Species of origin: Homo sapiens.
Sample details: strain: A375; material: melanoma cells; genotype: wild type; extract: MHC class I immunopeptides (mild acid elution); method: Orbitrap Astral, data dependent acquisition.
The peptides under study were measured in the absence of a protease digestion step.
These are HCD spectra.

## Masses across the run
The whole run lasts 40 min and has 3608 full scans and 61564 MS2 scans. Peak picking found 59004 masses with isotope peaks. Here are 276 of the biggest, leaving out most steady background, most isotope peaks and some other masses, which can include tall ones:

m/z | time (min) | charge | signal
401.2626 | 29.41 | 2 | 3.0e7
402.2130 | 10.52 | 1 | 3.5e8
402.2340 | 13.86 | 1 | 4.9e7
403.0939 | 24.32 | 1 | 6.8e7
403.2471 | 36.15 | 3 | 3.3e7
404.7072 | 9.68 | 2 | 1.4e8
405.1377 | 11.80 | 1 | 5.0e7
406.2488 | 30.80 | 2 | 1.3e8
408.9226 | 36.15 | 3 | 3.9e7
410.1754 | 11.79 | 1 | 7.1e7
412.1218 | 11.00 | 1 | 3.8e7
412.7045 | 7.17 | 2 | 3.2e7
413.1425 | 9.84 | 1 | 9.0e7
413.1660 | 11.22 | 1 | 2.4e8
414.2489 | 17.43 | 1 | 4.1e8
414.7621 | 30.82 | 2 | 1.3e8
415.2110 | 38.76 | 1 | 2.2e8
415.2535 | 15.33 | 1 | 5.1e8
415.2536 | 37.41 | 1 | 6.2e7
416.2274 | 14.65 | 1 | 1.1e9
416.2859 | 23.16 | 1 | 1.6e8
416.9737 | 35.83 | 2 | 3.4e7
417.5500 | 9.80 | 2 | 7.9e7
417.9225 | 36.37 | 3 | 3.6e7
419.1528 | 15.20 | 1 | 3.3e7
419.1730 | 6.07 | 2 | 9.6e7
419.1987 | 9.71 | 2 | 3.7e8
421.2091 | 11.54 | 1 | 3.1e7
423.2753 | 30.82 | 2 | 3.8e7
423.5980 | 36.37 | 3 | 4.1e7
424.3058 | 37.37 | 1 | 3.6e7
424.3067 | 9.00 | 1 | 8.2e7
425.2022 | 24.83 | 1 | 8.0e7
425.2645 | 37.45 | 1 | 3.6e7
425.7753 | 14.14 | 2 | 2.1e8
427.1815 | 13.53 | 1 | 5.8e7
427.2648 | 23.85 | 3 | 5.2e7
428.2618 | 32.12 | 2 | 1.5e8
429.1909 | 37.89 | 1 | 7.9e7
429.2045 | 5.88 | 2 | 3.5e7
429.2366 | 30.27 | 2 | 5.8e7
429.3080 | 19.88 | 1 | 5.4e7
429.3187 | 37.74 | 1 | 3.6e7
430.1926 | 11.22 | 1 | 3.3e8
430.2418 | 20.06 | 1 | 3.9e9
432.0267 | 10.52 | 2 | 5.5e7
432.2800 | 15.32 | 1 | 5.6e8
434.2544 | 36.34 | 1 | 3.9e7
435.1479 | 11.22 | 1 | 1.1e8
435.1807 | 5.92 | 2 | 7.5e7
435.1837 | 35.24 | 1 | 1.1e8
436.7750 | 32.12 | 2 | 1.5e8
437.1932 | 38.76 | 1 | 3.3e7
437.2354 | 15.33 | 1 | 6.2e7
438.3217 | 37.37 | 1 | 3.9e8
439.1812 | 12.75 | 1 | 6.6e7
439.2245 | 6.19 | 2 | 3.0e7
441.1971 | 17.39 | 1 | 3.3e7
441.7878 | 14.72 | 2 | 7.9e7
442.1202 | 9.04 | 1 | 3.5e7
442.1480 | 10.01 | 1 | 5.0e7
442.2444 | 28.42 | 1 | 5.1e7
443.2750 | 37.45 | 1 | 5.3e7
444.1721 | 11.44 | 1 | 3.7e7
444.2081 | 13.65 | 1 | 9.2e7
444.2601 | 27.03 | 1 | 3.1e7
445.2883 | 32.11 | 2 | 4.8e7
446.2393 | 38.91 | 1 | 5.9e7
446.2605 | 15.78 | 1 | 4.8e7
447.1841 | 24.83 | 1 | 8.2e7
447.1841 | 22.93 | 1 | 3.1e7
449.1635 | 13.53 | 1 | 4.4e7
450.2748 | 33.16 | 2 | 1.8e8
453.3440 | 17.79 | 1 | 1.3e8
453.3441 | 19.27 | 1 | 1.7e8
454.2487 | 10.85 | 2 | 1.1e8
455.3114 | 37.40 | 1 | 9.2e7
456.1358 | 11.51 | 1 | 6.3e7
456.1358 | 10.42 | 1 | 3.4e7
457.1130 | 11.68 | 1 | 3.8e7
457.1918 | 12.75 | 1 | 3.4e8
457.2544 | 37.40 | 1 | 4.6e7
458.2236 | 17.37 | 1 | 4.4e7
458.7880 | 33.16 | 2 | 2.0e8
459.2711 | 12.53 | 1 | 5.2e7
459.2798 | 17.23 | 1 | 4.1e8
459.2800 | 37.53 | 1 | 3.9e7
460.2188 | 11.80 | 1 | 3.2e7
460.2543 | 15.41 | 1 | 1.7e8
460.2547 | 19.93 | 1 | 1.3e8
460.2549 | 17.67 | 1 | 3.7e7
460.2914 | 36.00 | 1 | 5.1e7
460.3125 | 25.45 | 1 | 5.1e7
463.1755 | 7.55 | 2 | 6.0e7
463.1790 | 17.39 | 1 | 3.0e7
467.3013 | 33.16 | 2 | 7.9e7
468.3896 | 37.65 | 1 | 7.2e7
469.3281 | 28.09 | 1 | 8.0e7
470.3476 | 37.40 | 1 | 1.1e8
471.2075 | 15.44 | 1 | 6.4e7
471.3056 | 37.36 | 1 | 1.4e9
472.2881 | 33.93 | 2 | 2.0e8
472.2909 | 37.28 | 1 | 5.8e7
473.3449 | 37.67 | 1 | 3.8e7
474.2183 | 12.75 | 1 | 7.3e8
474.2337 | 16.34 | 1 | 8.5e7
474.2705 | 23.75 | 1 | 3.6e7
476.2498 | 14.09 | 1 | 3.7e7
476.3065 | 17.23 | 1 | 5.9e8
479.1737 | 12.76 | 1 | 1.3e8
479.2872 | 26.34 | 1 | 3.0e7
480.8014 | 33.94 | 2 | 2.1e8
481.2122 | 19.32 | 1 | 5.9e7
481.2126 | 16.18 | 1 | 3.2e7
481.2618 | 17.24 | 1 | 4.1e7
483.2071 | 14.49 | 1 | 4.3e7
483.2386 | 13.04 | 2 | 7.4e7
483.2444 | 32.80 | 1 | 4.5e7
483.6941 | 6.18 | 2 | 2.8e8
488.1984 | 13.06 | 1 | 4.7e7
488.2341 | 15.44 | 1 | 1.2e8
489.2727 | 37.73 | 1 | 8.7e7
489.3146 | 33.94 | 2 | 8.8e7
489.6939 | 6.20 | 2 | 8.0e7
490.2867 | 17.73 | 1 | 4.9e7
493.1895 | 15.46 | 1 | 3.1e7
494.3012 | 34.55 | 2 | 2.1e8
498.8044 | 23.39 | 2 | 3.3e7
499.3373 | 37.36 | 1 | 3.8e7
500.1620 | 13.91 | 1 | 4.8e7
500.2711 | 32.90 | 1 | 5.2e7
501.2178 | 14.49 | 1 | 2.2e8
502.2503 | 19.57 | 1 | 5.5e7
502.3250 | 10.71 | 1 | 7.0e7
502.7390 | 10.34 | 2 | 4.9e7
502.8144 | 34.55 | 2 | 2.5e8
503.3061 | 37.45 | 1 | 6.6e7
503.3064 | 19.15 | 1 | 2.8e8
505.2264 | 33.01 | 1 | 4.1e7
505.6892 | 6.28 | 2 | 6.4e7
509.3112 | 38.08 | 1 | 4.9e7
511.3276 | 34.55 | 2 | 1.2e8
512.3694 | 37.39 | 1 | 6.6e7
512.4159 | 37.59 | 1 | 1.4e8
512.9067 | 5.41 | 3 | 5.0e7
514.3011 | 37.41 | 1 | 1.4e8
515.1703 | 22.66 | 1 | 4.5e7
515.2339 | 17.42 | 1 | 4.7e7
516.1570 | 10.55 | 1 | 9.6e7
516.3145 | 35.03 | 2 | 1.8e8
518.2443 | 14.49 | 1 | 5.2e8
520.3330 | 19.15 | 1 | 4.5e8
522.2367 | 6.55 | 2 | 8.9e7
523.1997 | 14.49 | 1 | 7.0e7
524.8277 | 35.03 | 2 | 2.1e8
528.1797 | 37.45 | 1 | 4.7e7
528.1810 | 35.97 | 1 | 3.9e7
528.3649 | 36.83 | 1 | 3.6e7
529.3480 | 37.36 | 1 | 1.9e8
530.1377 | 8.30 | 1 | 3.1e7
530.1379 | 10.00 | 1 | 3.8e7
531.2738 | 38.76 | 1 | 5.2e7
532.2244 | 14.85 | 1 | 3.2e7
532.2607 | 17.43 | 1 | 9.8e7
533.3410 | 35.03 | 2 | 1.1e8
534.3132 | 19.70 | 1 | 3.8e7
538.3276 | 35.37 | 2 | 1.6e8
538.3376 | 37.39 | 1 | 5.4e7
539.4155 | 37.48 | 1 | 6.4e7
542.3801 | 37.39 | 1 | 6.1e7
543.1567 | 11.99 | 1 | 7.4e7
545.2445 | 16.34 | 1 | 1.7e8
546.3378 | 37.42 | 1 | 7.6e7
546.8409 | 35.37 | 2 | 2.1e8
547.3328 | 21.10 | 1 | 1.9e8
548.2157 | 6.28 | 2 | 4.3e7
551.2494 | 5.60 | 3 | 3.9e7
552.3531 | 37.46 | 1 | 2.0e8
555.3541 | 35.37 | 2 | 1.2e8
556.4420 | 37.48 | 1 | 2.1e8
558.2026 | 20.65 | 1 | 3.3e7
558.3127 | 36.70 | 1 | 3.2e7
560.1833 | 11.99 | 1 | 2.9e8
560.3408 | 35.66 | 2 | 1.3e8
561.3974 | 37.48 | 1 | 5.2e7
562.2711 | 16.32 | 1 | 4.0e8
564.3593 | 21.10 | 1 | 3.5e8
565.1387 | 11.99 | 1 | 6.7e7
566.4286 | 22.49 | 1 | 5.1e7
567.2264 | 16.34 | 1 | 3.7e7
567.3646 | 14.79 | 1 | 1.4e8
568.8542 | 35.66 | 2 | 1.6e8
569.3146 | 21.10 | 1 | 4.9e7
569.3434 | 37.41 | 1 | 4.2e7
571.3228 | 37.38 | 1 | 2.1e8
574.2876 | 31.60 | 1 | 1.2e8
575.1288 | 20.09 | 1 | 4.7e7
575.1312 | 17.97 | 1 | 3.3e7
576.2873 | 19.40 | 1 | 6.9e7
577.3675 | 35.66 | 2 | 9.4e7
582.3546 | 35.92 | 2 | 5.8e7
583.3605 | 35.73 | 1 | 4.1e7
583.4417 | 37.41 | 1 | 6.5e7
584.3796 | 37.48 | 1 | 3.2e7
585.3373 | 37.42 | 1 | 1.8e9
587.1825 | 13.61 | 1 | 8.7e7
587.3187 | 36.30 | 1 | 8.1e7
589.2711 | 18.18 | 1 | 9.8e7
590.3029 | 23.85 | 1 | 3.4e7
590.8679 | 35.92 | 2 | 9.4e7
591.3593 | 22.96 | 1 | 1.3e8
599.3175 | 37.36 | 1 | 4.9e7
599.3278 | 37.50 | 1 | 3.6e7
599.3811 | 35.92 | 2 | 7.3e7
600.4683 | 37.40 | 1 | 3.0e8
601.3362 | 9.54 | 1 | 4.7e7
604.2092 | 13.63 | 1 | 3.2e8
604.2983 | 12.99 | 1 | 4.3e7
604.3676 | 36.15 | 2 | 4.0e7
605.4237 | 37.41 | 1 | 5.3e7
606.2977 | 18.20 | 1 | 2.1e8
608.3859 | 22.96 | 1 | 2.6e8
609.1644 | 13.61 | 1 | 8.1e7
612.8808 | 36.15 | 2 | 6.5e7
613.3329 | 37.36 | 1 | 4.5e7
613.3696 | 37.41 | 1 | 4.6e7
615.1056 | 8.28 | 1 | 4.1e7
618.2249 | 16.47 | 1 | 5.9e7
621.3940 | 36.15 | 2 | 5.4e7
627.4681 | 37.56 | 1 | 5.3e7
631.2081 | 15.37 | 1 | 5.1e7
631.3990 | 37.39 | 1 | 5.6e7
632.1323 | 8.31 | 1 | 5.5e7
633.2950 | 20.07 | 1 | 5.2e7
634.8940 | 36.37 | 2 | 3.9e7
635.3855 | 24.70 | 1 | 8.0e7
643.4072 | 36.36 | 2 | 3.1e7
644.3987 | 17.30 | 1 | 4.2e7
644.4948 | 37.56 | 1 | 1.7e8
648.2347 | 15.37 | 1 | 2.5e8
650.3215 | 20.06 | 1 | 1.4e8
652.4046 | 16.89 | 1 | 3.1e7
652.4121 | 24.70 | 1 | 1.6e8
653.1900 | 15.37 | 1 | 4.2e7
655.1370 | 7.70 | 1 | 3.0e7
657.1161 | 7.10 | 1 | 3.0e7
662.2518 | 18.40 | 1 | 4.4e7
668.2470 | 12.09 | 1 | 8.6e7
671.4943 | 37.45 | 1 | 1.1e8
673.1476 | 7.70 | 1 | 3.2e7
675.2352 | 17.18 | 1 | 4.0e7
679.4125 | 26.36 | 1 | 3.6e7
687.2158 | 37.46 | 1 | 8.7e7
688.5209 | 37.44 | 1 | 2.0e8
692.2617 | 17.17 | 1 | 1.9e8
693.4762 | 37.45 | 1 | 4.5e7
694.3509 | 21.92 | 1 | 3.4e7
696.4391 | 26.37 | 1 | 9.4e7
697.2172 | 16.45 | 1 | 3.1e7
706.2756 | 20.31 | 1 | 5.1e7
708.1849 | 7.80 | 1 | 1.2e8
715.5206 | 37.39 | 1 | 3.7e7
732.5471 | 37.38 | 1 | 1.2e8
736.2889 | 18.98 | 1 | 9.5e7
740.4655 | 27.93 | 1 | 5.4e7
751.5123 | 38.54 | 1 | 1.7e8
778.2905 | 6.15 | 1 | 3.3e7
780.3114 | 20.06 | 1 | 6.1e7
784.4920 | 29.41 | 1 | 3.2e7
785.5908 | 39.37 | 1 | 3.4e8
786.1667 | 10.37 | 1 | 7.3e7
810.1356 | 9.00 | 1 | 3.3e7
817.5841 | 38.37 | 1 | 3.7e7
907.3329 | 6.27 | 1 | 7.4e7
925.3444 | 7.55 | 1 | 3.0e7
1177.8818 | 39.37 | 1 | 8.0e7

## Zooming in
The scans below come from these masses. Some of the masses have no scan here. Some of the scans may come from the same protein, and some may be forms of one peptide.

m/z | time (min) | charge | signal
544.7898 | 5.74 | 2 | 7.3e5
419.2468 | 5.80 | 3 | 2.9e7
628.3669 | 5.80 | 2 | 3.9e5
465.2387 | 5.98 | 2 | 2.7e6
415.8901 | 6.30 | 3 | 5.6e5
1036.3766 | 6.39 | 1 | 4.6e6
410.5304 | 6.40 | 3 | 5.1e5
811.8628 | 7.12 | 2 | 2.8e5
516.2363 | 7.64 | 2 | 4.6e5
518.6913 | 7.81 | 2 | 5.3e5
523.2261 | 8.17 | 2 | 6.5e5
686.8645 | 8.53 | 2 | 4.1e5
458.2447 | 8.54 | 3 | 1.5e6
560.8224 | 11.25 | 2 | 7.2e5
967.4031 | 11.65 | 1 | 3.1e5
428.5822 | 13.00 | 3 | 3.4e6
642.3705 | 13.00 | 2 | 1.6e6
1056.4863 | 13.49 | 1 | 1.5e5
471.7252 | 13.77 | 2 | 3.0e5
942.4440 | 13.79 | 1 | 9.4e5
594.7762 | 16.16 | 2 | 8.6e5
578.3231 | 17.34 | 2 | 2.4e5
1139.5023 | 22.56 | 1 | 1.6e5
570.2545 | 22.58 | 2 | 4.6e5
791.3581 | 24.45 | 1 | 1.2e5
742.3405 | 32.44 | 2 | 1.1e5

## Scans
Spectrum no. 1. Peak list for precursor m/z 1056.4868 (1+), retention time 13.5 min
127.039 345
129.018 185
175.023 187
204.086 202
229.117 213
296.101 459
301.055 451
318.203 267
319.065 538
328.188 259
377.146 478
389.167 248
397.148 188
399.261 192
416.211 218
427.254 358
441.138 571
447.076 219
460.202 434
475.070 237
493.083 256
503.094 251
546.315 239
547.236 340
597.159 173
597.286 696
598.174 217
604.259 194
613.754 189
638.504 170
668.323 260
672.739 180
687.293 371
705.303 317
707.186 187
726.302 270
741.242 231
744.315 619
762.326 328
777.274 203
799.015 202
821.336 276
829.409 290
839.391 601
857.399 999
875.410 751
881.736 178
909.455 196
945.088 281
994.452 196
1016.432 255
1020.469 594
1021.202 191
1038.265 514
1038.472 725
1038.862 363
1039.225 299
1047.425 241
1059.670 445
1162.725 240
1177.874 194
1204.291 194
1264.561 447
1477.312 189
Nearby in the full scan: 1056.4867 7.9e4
Top candidate: ATDTASGTGLY
Match confidence: 0.99
Source protein: Zinc finger protein 574 (ZNF574, Q6ZN55)
Peaks accounted for: {"b10-H2O": 857.40, "b10": 875.41, "parent-H2O": 1038.47, "y6": 597.29, "b9-H2O": 744.32, "b5": 460.20, "b8-H2O": 687.29, "b6": 547.24, "b9": 762.33, "b8": 705.30, "y7": 668.32, "b4": 389.17, "b7": 604.26}

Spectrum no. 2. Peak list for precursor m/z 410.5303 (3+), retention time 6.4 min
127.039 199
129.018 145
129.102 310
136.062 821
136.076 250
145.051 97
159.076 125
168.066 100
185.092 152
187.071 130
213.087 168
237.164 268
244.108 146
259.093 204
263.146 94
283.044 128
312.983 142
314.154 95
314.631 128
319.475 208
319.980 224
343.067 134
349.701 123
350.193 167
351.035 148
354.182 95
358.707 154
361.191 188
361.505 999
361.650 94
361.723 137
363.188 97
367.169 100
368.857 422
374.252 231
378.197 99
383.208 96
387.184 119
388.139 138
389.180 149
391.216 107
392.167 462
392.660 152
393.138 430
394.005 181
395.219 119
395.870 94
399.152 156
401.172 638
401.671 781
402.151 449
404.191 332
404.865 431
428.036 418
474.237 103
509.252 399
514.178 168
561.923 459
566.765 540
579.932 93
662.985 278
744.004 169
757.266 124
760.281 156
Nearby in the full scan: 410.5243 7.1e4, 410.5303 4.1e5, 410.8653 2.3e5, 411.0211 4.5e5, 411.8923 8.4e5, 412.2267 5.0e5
Top candidate: PDADDQDVKRA
Match confidence: 0.99
Source protein: Zinc finger protein 830 (ZNF830, Q96NB3)
Peaks accounted for: {"y10 2+": 566.77, "y9 2+": 509.25, "y4 2+": 237.16, "y3": 374.25, "b5": 514.18, "b2": 213.09, "y6-NH3 2+": 350.19, "b4": 399.15, "y6 2+": 358.71, "a2": 185.09, "b7": 757.27, "y6-H2O 2+": 349.70}

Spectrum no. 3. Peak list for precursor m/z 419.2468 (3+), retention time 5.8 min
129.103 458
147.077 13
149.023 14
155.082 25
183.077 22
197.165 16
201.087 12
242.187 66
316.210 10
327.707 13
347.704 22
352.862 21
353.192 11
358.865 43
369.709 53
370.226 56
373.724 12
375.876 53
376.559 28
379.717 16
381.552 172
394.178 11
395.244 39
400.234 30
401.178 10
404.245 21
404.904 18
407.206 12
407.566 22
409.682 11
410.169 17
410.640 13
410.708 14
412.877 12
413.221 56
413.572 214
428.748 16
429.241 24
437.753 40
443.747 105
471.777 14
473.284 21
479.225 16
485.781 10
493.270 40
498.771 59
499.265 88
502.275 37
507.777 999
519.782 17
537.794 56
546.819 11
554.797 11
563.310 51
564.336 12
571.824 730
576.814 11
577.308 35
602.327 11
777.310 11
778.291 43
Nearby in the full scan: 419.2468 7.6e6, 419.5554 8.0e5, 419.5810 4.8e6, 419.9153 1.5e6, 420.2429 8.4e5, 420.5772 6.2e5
Top candidate: IKQQREARVQ
Match confidence: 0.99
Source protein: Glucose-6-phosphate isomerase (GPI, P06744)
Peaks accounted for: {"y8 2+": 507.78, "y9 2+": 571.82, "parent-NH3 3+": 413.57, "y9 3+": 381.55, "y7 2+": 443.75, "y8-NH3 2+": 499.27, "b2": 242.19, "y8-H2O 2+": 498.77, "y9-NH3 2+": 563.31, "internal EA-H2O": 183.08, "y4": 473.28, "y6 2+": 379.72, "y1": 147.08, "b5 2+": 327.71, "internal EA": 201.09, "y5": 602.33, "b9-NH3 2+": 546.82}

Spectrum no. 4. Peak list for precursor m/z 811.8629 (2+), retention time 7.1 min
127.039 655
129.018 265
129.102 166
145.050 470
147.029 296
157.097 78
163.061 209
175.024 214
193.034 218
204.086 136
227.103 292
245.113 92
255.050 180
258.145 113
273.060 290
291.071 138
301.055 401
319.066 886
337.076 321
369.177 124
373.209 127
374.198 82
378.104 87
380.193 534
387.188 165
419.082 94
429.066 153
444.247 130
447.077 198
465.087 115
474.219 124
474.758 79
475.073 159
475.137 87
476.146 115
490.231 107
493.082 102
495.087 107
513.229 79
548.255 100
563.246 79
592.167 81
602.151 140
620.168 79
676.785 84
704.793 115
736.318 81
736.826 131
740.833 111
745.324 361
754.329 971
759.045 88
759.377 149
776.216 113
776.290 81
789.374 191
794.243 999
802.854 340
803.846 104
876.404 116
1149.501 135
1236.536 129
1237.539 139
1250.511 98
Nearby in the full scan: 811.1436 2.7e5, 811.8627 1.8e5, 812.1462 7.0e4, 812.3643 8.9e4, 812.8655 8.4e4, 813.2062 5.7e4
Top candidate: VGTESGSESGSSNAKEP
Match confidence: 0.99
Source protein: Small ribosomal subunit protein bS1m (MRPS28, Q9Y2Q9)
Peaks accounted for: {"b16 2+": 754.33, "b16-H2O 2+": 745.32, "parent-H2O 2+": 802.85, "y2-H2O": 227.10, "y8": 789.37, "a2": 129.10, "b4": 387.19, "y13 M+1": 1237.54, "y12": 1149.50, "y4": 444.25, "y13": 1236.54, "y3": 373.21, "b4-H2O": 369.18, "b5": 474.22, "y9": 876.40, "b3": 258.15, "b14": 1250.51, "y2": 245.11, "b6-H2O": 513.23, "b2": 157.10}

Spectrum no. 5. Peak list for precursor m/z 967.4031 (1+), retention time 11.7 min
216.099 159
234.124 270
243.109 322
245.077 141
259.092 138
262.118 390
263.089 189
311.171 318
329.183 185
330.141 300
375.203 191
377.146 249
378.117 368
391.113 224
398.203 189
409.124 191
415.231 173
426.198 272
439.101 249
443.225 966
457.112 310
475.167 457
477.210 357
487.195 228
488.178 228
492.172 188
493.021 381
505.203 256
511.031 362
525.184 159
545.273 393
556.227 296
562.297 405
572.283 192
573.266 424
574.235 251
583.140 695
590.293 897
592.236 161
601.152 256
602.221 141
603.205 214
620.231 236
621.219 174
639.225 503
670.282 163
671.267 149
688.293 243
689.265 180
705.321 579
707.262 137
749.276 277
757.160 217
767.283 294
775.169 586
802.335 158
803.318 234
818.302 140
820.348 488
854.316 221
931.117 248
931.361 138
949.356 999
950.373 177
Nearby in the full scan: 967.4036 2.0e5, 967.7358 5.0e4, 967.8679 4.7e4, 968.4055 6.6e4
Top candidate: LSQNFDDE
Match confidence: 0.99
Source protein: UV excision repair protein RAD23 homolog A (RAD23A, P54725)
Peaks accounted for: {"b4": 443.23, "b5": 590.29, "b6": 705.32, "y5": 639.23, "b7": 820.35, "b5-NH3": 573.27, "a5": 562.30, "y3": 378.12, "internal SQNF": 477.21, "internal SQN": 330.14, "y6": 767.28, "y6-H2O": 749.28, "b4-NH3": 426.20, "internal QNFD": 505.20, "internal NFD": 377.15, "b6-NH3": 688.29, "b7-NH3": 803.32, "y7": 854.32, "b5-H2O": 572.28, "y2": 263.09, "internal NFDD": 492.17, "b3": 329.18, "parent-NH3": 950.37, "y5-H2O": 621.22, "a4": 415.23, "y4": 525.18, "b7-H2O": 802.34, "y2-H2O": 245.08}

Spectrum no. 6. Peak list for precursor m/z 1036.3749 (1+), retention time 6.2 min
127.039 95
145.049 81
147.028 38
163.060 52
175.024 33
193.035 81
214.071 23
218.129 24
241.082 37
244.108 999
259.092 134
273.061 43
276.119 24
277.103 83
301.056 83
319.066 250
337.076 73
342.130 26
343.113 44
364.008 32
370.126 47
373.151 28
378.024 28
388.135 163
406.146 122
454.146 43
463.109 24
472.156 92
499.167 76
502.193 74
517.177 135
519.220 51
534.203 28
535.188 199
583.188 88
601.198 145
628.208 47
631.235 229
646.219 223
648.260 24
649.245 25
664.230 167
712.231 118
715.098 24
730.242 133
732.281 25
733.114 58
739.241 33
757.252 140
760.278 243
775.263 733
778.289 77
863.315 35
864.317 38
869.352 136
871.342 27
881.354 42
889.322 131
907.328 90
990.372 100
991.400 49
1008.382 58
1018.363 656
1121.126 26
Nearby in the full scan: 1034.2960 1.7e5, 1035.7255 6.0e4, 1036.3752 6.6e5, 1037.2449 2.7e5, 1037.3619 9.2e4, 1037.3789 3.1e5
Top candidate: EEEEEEWG
Match confidence: 0.90
Peaks accounted for: {"y2-H2O": 244.11, "b6": 775.26, "parent-H2O": 1018.36, "y6-H2O": 760.28, "y5-H2O": 631.24, "b5": 646.22, "b3": 388.14, "b6-H2O": 757.25, "b4": 517.18, "b2": 259.09, "y7-H2O": 889.32, "y7": 907.33, "y6": 778.29, "b4-H2O": 499.17, "y4-H2O": 502.19, "b5-H2O": 628.21, "y3-H2O": 373.15, "y5": 649.25}

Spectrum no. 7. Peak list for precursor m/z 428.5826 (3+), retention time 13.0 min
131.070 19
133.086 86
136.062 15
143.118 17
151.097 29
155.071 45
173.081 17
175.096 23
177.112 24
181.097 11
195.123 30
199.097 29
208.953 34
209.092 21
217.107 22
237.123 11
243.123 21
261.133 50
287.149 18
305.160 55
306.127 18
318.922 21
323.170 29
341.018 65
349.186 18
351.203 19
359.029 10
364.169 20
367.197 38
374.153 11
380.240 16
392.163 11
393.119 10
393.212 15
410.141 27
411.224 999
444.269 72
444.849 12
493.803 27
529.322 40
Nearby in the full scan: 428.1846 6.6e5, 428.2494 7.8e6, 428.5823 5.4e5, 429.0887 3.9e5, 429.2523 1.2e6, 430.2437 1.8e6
Top candidate: EPAVQRTLLEK
Match confidence: 0.90
Source protein: CD99 antigen (CD99, P14209)
Peaks accounted for: {"y7 2+": 444.27, "y9 2+": 529.32, "y3 2+": 195.12, "y8 2+": 493.80, "b2-H2O": 209.09, "y6 2+": 380.24}

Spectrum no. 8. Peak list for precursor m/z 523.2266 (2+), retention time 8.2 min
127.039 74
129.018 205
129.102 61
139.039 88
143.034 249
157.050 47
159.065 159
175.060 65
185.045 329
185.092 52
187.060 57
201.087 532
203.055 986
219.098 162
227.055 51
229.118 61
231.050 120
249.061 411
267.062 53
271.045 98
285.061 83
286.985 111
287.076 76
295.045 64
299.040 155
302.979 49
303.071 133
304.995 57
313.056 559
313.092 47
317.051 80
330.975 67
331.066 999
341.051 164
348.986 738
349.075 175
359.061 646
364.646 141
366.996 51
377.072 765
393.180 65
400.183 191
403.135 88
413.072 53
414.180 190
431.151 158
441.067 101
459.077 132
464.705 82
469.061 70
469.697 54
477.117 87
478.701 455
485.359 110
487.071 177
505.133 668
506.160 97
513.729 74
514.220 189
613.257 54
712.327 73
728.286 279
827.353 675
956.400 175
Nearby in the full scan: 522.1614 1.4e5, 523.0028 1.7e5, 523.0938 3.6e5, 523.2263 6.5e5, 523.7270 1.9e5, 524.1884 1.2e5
Top candidate: DPERDDVEA
Match confidence: 0.95
Source protein: Protein SCO2 homolog, mitochondrial (SCO2, O43819)
Peaks accounted for: {"b7": 827.35, "y2-H2O": 201.09, "b8 2+": 478.70, "b6": 728.29, "b7 2+": 414.18, "parent-H2O 2+": 514.22, "b8": 956.40, "y2": 219.10, "b6 2+": 364.65, "internal PERDDV": 712.33, "b5": 613.26, "b8-H2O 2+": 469.70, "a2": 185.09}

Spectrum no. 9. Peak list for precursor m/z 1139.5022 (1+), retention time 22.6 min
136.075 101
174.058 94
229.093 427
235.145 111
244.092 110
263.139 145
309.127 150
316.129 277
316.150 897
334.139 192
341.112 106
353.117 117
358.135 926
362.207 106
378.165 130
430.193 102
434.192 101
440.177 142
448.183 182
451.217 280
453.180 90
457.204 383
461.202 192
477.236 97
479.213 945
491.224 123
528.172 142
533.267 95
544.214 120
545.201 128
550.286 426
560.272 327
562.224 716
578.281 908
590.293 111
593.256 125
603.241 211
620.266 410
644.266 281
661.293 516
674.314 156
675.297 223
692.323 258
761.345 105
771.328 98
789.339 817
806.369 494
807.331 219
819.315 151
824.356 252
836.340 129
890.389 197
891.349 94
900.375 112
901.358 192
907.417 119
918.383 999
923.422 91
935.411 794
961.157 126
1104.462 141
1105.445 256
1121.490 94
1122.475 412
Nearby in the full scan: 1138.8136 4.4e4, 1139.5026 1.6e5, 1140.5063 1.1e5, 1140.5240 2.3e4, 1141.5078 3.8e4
Top candidate: TDVYVNNEW
Match confidence: 0.99
Source protein: cAMP-dependent protein kinase type I-alpha regulatory subunit (PRKAR1A, P10644)
Peaks accounted for: {"b8-NH3": 918.38, "b4": 479.21, "internal NNE": 358.14, "b5": 578.28, "b3": 316.15, "b7-NH3": 789.34, "b8": 935.41, "y4": 562.22, "y5": 661.29, "b7": 806.37, "internal NN": 229.09, "a5": 550.29, "parent-NH3": 1122.48, "internal VNNE": 457.20, "b5-H2O": 560.27, "y5-NH3": 644.27, "a4": 451.22, "y2-H2O": 316.13, "b6": 692.32, "y6": 824.36, "b6-NH3": 675.30, "y6-NH3": 807.33, "y2": 334.14, "b4-H2O": 461.20, "y3": 448.18, "b6-H2O": 674.31, "internal VY": 263.14, "internal DVY": 378.17, "y4-NH3": 545.20, "internal YVNN": 491.22, "y4-H2O": 544.21, "a8": 907.42, "internal VY-CO": 235.15, "internal NE": 244.09, "internal VYV": 362.21, "imm(Y)": 136.08, "internal DVYV": 477.24, "parent-H2O": 1121.49, "y7": 923.42}

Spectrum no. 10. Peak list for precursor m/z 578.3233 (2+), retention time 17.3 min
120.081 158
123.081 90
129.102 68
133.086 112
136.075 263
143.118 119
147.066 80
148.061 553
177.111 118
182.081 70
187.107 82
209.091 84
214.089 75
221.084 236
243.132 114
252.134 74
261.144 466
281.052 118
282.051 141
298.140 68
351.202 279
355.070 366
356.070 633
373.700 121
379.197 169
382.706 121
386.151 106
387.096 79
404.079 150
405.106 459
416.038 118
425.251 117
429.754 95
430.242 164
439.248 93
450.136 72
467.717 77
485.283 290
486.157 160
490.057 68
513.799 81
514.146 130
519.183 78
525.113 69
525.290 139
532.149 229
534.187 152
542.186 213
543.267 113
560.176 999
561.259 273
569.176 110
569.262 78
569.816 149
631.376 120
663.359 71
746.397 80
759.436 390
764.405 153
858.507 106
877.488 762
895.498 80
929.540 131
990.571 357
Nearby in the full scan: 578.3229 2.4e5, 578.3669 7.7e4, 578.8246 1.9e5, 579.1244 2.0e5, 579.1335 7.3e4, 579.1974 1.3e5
Top candidate: EPAVQRTLLE
Match confidence: 0.99
Source protein: CD99 antigen (CD99, P14209)
Peaks accounted for: {"b8-H2O": 877.49, "y1": 148.06, "y2": 261.14, "y6": 759.44, "b9-H2O": 990.57, "internal VQRT": 485.28, "b4-H2O": 379.20, "b7-H2O": 764.41, "parent-NH3 2+": 569.82, "y8": 929.54, "b7-H2O 2+": 382.71, "y5": 631.38, "y2-H2O": 243.13, "y7": 858.51, "y7 2+": 429.75, "b8-H2O 2+": 439.25, "b2-H2O": 209.09, "y9 2+": 513.80, "b8": 895.50, "b6-H2O": 663.36, "b3": 298.14}

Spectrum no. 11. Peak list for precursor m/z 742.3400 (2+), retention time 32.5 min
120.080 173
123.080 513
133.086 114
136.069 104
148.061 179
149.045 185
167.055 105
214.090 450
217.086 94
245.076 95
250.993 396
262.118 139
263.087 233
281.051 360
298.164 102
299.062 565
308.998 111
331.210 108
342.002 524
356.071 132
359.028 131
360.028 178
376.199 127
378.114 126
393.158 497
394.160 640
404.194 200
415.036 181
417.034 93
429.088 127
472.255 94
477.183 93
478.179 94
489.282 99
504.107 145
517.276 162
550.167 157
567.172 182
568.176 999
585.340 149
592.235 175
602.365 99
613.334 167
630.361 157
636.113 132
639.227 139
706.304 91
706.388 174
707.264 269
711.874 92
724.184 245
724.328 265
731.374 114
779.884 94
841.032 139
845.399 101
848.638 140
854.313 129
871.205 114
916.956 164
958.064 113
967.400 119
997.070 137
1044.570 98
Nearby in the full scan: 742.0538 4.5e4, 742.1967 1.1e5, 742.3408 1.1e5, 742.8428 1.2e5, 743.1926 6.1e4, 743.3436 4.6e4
Compared with scan 5, this peptide measures about 516.27 Da heavier. The peaks in common include that scan's y2, y3, y5 and y7.
Top candidate: AANFLLSQNFDDE
Match confidence: 0.90
Source protein: UV excision repair protein RAD23 homolog A (RAD23A, P54725)
Peaks accounted for: {"y2": 263.09, "b4": 404.19, "y1": 148.06, "imm(F)": 120.08, "b6-NH3": 613.33, "b5": 517.28, "b6": 630.36, "y5": 639.23, "y7": 854.31, "a4": 376.20, "y3": 378.11, "y8": 967.40, "a6": 602.37, "a5": 489.28, "y2-H2O": 245.08}

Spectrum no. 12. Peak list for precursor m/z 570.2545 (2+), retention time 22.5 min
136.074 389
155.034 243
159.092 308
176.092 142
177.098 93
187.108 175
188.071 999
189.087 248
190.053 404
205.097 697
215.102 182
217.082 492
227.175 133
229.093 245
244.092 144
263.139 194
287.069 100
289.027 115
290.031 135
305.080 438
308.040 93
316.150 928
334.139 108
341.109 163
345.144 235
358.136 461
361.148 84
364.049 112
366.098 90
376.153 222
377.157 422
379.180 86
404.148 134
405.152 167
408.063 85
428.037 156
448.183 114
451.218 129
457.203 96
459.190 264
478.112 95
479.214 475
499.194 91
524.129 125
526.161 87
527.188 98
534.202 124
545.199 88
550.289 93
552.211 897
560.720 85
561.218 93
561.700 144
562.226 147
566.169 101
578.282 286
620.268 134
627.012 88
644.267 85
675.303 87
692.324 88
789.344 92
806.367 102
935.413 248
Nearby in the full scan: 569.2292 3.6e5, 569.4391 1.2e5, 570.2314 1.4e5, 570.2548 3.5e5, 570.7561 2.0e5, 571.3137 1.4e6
Same neutral mass as scan 9, at another charge and at about the same time. Recurring here: scan 9's b4, b5, b6, b7, b8, y2, y3 and y4.
Top candidate: TDVYVNNEW
Match confidence: 0.99
Source protein: cAMP-dependent protein kinase type I-alpha regulatory subunit (PRKAR1A, P10644)
Peaks accounted for: {"b3": 316.15, "y1": 205.10, "b2": 217.08, "b4": 479.21, "internal NNE": 358.14, "imm(Y)": 136.07, "imm(W)": 159.09, "b5": 578.28, "b8": 935.41, "a2": 189.09, "y4": 562.23, "a4": 451.22, "y3": 448.18, "y2": 334.14, "b7": 806.37, "internal VNNE": 457.20, "a5": 550.29, "b7-NH3": 789.34, "b6": 692.32, "y4-NH3": 545.20, "b6-NH3": 675.30, "y5-NH3": 644.27}

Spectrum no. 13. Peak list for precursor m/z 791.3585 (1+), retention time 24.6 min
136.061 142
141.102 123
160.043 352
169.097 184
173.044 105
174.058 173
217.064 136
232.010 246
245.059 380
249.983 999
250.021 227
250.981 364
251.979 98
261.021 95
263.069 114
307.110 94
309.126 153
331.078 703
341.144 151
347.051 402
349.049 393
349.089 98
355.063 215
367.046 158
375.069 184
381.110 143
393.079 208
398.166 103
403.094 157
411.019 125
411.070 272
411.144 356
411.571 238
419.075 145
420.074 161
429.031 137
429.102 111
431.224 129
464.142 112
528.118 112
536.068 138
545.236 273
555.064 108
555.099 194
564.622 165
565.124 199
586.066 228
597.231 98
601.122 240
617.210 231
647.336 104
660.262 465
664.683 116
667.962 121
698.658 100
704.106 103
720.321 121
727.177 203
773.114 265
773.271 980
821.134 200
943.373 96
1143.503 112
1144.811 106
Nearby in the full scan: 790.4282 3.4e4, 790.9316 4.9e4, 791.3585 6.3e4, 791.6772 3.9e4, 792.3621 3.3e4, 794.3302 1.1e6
Top candidate: APDGGFDL
Match confidence: 0.90
Source protein: CD99 antigen (CD99, P14209)
Peaks accounted for: {"b7": 660.26, "b6": 545.24, "b2": 169.10, "b4": 341.14, "a2": 141.10, "y7": 720.32, "b5": 398.17}

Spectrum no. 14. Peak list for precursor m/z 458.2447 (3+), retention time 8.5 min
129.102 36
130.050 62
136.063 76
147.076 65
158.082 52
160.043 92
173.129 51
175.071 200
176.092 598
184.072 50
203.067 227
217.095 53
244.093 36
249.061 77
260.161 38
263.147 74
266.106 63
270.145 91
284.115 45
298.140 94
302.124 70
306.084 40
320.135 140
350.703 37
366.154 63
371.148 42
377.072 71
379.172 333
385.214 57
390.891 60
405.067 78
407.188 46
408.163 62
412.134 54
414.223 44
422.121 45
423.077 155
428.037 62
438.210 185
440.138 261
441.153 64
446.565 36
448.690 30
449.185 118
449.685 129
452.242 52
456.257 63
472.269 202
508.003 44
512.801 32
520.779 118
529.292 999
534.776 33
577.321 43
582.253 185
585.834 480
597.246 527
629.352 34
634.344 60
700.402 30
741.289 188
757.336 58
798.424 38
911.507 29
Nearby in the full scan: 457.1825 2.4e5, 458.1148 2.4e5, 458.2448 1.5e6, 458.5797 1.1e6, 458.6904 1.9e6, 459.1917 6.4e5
Top candidate: DSINSRPSQKLQ
Match confidence: 0.99
Source protein: Deoxycytidylate deaminase (DCTD, P32321)
Peaks accounted for: {"y9 2+": 529.29, "y10 2+": 585.83, "b2": 203.07, "y8 2+": 472.27, "a2": 175.07, "y9-NH3 2+": 520.78, "b3-H2O": 298.14, "y1": 147.08, "y1-NH3": 130.05, "y10 3+": 390.89, "parent-H2O 3+": 452.24, "y10-NH3 2+": 577.32, "y2": 260.16, "y6 2+": 350.70, "y11 2+": 629.35, "y6": 700.40}

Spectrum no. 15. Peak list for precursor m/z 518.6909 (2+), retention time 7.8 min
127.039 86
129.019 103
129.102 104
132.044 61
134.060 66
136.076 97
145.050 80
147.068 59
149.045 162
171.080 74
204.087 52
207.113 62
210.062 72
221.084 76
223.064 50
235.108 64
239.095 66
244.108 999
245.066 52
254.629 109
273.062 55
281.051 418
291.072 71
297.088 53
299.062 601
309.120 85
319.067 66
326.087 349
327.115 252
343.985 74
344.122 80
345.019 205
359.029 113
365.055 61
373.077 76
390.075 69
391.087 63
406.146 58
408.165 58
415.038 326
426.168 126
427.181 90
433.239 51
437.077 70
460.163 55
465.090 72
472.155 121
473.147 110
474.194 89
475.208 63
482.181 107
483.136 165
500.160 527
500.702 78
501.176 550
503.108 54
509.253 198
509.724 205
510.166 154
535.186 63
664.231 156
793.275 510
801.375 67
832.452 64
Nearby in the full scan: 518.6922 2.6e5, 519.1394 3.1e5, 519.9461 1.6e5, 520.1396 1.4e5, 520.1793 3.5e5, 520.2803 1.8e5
Top candidate: GWEEEEEE
Match confidence: 0.90
Source protein: BSD domain-containing protein 1 (BSDC1, Q9NW68)
Peaks accounted for: {"b2": 244.11, "y6": 793.28, "y5": 664.23, "y4": 535.19, "y3": 406.15}

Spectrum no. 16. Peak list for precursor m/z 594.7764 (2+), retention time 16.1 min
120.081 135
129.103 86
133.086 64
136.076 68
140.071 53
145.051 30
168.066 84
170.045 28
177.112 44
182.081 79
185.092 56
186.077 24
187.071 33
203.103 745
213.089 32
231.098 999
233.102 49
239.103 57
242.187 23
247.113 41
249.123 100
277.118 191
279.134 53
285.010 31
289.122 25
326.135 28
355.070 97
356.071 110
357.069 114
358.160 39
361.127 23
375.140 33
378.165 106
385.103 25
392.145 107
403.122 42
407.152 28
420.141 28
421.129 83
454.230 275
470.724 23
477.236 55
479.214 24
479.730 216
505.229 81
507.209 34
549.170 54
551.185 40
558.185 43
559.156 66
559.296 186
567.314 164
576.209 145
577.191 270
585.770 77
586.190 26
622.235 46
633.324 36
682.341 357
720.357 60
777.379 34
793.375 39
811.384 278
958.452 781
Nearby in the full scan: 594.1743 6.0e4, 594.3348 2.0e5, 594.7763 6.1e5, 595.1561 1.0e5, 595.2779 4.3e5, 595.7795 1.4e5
Top candidate: TEFEDIKSGY
Match confidence: 0.99
Source protein: Protein SET (SET, Q01105) (or a close relative)
Peaks accounted for: {"b2": 231.10, "y8": 958.45, "a2": 203.10, "y6": 682.34, "y7": 811.38, "y4": 454.23, "y8 2+": 479.73, "internal EF": 277.12, "y5": 567.31, "imm(F)": 120.08, "internal FED": 392.15, "b3": 378.17, "internal EF-CO": 249.12, "internal FEDI": 505.23, "y1": 182.08, "parent-H2O 2+": 585.77, "imm(Y)": 136.08, "y2": 239.10, "b5": 622.24, "y7-H2O": 793.38, "internal EDI": 358.16, "b4": 507.21, "b2-H2O": 213.09, "y3": 326.14, "a4": 479.21, "y8-H2O 2+": 470.72, "internal IK": 242.19}

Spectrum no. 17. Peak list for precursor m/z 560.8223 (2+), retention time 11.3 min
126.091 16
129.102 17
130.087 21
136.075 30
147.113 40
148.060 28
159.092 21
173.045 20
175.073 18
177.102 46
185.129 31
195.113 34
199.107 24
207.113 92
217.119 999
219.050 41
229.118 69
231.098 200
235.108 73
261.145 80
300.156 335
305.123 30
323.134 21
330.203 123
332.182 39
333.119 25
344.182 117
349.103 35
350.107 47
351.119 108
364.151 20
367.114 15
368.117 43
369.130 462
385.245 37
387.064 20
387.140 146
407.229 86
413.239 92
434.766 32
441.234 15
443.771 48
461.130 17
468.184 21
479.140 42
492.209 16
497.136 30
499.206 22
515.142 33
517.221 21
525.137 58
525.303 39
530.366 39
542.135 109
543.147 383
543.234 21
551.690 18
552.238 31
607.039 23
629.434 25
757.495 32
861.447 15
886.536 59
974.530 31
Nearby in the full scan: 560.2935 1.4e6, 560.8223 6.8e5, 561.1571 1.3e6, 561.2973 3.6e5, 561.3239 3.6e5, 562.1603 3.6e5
Top candidate: AYEQVAKALK
Match confidence: 0.90
Source protein: Chloride intracellular channel protein 1 (CLIC1, O00299)
Peaks accounted for: {"a2": 207.11, "b2": 235.11, "y8": 886.54, "y8 2+": 443.77, "y1": 147.11, "y5": 530.37, "y9 2+": 525.30, "y8-H2O 2+": 434.77, "y7": 757.50, "b9": 974.53, "imm(Y)": 136.08, "y6": 629.43, "y1-NH3": 130.09, "b3": 364.15, "y1-H2O": 129.10, "b4": 492.21, "b8": 861.45}

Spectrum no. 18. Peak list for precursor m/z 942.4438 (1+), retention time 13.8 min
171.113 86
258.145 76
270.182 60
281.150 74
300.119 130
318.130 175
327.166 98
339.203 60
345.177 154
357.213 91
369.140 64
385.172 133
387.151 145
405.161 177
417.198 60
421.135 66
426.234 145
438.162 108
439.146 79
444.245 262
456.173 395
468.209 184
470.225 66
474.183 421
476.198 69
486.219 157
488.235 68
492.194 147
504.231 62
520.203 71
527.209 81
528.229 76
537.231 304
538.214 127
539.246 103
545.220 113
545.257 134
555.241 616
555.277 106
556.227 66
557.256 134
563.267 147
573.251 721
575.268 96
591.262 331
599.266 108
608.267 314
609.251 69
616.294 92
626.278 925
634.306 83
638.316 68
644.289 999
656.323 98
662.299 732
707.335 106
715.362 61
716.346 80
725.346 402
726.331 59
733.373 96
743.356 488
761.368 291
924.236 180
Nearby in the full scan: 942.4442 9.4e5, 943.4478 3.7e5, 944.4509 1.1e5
Top candidate: STESSVAVY
Match confidence: 0.99
Source protein: Asparagine--tRNA ligase, cytoplasmic (NARS1, O43776)
Peaks accounted for: {"b7-H2O": 644.29, "b7": 662.30, "b6-H2O": 573.25, "b8-H2O": 743.36, "b5-H2O": 474.18, "b6": 591.26, "b8": 761.37, "b4": 405.16, "b3": 318.13, "internal SSVA": 345.18, "a6": 563.27, "b5": 492.19, "b4-H2O": 387.15, "a8": 733.37, "internal SVAV": 357.21, "a7": 634.31, "internal SVA": 258.15, "y2": 281.15, "internal VAV": 270.18}

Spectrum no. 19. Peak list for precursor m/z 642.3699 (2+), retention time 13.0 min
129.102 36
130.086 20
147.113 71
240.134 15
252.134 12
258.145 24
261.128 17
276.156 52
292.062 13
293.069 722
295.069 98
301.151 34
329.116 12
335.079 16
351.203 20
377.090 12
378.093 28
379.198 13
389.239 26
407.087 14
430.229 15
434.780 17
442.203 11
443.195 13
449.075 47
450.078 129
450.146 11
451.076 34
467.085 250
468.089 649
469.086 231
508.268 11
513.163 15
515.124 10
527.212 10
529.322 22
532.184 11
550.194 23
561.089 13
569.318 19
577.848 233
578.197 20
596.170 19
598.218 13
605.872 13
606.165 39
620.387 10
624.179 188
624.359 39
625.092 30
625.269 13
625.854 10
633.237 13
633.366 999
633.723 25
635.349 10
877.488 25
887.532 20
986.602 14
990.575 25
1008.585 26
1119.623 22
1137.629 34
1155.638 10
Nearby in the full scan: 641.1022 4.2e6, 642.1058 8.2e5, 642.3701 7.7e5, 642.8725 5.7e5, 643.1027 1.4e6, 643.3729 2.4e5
Compared with scan 10, the neutral mass is about 128.09 Da heavier. Moved by the same mass, divided by the ion's charge: that scan's y1 to 276.16 (y2 here), y2 to 389.24 (y3 here), y6 to 887.53 (y7 here), y7 to 986.60 (y8 here), y9 2+ to 577.85 (y10 2+ here).
Top candidate: EPAVQRTLLEK
Match confidence: 0.99
Source protein: CD99 antigen (CD99, P14209)
Peaks accounted for: {"parent-H2O 2+": 633.37, "y10 2+": 577.85, "y1": 147.11, "y2": 276.16, "y1-H2O": 129.10, "b10": 1137.63, "b9": 1008.59, "y3": 389.24, "b8-H2O": 877.49, "b9-H2O": 990.58, "y2-H2O": 258.15, "b10-H2O": 1119.62, "y9 2+": 529.32, "y1-NH3": 130.09, "y7": 887.53, "b10 2+": 569.32, "y8": 986.60, "b4-H2O": 379.20}

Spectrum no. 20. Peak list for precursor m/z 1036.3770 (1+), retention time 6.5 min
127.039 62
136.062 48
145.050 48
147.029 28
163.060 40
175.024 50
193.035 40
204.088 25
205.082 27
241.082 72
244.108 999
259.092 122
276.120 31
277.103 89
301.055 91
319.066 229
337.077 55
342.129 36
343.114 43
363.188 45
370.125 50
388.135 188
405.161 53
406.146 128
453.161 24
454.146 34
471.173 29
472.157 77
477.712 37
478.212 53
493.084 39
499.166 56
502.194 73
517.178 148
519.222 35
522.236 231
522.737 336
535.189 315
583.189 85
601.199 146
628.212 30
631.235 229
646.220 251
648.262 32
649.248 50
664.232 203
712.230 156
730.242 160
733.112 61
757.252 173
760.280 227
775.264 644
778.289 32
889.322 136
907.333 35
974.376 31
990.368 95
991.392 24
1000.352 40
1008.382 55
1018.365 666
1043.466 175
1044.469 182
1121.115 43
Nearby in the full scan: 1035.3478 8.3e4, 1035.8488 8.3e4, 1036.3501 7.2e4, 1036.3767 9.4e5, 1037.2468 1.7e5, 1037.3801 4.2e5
Same precursor as scan 6 and at about the same time. Shared peaks include that scan's b2, b3, b4, b5, b6, y5, y6 and y7.
Top candidate: EEEEEEWG
Match confidence: 0.90
Peaks accounted for: {"y2-H2O": 244.11, "parent-H2O": 1018.37, "b6": 775.26, "b5": 646.22, "y5-H2O": 631.24, "y6-H2O": 760.28, "b3": 388.14, "b6-H2O": 757.25, "b4": 517.18, "y7-H2O": 889.32, "b2": 259.09, "y4-H2O": 502.19, "b4-H2O": 499.17, "y5": 649.25, "y7": 907.33, "y6": 778.29, "b5-H2O": 628.21}

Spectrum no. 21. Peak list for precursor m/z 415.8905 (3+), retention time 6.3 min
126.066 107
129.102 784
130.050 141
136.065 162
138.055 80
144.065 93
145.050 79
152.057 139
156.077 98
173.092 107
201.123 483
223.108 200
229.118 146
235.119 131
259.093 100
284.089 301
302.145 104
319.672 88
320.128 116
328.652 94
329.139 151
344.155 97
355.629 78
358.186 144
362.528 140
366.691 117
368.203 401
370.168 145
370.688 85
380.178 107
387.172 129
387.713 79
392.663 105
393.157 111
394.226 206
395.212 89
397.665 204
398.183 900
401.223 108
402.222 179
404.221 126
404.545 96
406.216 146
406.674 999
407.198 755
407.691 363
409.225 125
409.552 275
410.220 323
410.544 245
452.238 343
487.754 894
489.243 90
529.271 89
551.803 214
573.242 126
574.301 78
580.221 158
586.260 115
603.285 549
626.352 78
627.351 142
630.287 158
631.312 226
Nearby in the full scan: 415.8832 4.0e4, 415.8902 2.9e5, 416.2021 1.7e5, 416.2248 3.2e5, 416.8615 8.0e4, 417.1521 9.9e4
Top candidate: [+42.0106]-TKAGSKGGNLRD
Match confidence: 0.90
Source protein: Leucine-rich repeat-containing protein 59 (LRRC59, Q96AG4)
Peaks accounted for: {"y10 2+": 487.75, "y11 3+": 368.20, "y9 2+": 452.24, "parent-NH3 3+": 410.22, "y6": 631.31, "y11 2+": 551.80, "b5-H2O 2+": 235.12, "b1": 144.07, "y5": 574.30}

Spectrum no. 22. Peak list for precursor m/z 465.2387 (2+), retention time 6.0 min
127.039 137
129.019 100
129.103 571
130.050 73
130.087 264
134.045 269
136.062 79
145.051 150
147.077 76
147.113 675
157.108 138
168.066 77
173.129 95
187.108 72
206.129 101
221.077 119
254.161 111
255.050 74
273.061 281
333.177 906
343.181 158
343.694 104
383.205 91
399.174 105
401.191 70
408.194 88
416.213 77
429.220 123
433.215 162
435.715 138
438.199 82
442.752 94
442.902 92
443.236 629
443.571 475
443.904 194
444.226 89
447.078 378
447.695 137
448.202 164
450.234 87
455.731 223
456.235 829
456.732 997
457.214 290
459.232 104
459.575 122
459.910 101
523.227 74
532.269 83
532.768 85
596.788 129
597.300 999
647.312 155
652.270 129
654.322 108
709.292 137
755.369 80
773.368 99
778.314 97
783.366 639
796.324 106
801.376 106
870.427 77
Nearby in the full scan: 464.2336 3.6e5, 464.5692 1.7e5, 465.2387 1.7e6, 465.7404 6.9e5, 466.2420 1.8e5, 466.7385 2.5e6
Top candidate: RPEVDGEK
Match confidence: 0.99
Source protein: Small ribosomal subunit protein bS1m (MRPS28, Q9Y2Q9)
Peaks accounted for: {"b5": 597.30, "y3": 333.18, "parent-H2O 2+": 456.24, "y1": 147.11, "b7": 783.37, "y1-H2O": 129.10, "y1-NH3": 130.09, "y4": 448.20, "b2": 254.16, "b6": 654.32, "y7": 773.37, "b3": 383.21, "a7": 755.37}

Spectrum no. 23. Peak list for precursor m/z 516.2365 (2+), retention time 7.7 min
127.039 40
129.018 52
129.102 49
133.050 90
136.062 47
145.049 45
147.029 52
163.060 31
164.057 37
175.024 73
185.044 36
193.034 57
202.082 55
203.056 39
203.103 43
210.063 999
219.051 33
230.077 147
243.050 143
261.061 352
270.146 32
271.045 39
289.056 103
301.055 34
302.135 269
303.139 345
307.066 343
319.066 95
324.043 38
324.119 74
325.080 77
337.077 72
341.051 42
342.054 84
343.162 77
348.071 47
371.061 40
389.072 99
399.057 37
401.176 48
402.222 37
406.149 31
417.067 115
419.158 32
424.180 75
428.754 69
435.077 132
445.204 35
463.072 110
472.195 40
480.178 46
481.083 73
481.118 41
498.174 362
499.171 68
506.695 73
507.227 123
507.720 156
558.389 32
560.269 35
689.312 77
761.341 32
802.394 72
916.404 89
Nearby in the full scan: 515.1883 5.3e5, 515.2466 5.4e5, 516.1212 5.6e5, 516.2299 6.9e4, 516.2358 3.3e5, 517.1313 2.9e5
Top candidate: NDLEDKNSP
Match confidence: 0.90
Source protein: FXYD domain-containing ion transport regulator 3 (FXYD3, Q14802)
Peaks accounted for: {"parent-NH3 2+": 507.72, "b2": 230.08, "parent-H2O 2+": 507.23, "b8": 916.40, "b3": 343.16, "y6": 689.31, "y7": 802.39, "a2": 202.08, "y2": 203.10, "y5": 560.27}

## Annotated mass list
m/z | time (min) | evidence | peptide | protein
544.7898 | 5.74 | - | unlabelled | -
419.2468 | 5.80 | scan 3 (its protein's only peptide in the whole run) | IKQQREARVQ | GPI (rests on one peptide)
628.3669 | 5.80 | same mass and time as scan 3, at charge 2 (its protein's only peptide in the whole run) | IKQQREARVQ | GPI (rests on one peptide)
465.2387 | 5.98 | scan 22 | RPEVDGEK | MRPS28
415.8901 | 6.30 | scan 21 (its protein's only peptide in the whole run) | [+42.0106]-TKAGSKGGNLRD | LRRC59 (rests on one peptide)
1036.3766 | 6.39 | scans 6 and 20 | EEEEEEWG | -
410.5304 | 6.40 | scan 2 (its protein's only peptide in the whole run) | PDADDQDVKRA | ZNF830 (rests on one peptide)
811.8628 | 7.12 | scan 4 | VGTESGSESGSSNAKEP | MRPS28
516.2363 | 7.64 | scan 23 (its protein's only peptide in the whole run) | NDLEDKNSP | FXYD3 (rests on one peptide)
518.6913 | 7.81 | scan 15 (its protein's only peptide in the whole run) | GWEEEEEE | BSDC1 (rests on one peptide)
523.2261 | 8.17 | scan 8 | DPERDDVEA | SCO2
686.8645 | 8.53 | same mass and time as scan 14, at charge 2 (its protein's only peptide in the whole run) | DSINSRPSQKLQ | DCTD (rests on one peptide)
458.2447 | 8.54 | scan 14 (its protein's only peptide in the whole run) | DSINSRPSQKLQ | DCTD (rests on one peptide)
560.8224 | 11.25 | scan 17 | AYEQVAKALK | CLIC1
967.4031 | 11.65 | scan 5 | LSQNFDDE | RAD23A
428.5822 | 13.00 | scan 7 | EPAVQRTLLEK | CD99
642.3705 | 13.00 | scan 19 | EPAVQRTLLEK | CD99
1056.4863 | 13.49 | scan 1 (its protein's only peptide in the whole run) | ATDTASGTGLY | ZNF574 (rests on one peptide)
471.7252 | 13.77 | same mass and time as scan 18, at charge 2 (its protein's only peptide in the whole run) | STESSVAVY | NARS1 (rests on one peptide)
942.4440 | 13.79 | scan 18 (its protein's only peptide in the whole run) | STESSVAVY | NARS1 (rests on one peptide)
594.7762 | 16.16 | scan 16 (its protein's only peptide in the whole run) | TEFEDIKSGY | SET (or a close relative) (rests on one peptide)
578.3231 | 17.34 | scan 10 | EPAVQRTLLE | CD99
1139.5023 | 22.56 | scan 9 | TDVYVNNEW | PRKAR1A
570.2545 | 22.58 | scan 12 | TDVYVNNEW | PRKAR1A
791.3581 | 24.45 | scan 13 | APDGGFDL | CD99
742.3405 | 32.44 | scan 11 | AANFLLSQNFDDE | RAD23A

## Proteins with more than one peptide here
- Scans 4 and 22: 2 peptides of Small ribosomal subunit protein bS1m (MRPS28, Q9Y2Q9). These scans cover residues 29-45 and 126-133 of its 187 residues.
- Scans 5 and 11: 2 peptides of UV excision repair protein RAD23 homolog A (RAD23A, P54725). These scans cover residues 351-363 of its 363 residues.
- Scans 7, 10, 13 and 19: 3 peptides of CD99 antigen (CD99, P14209). These scans cover residues 21-28 and 175-185 of its 185 residues.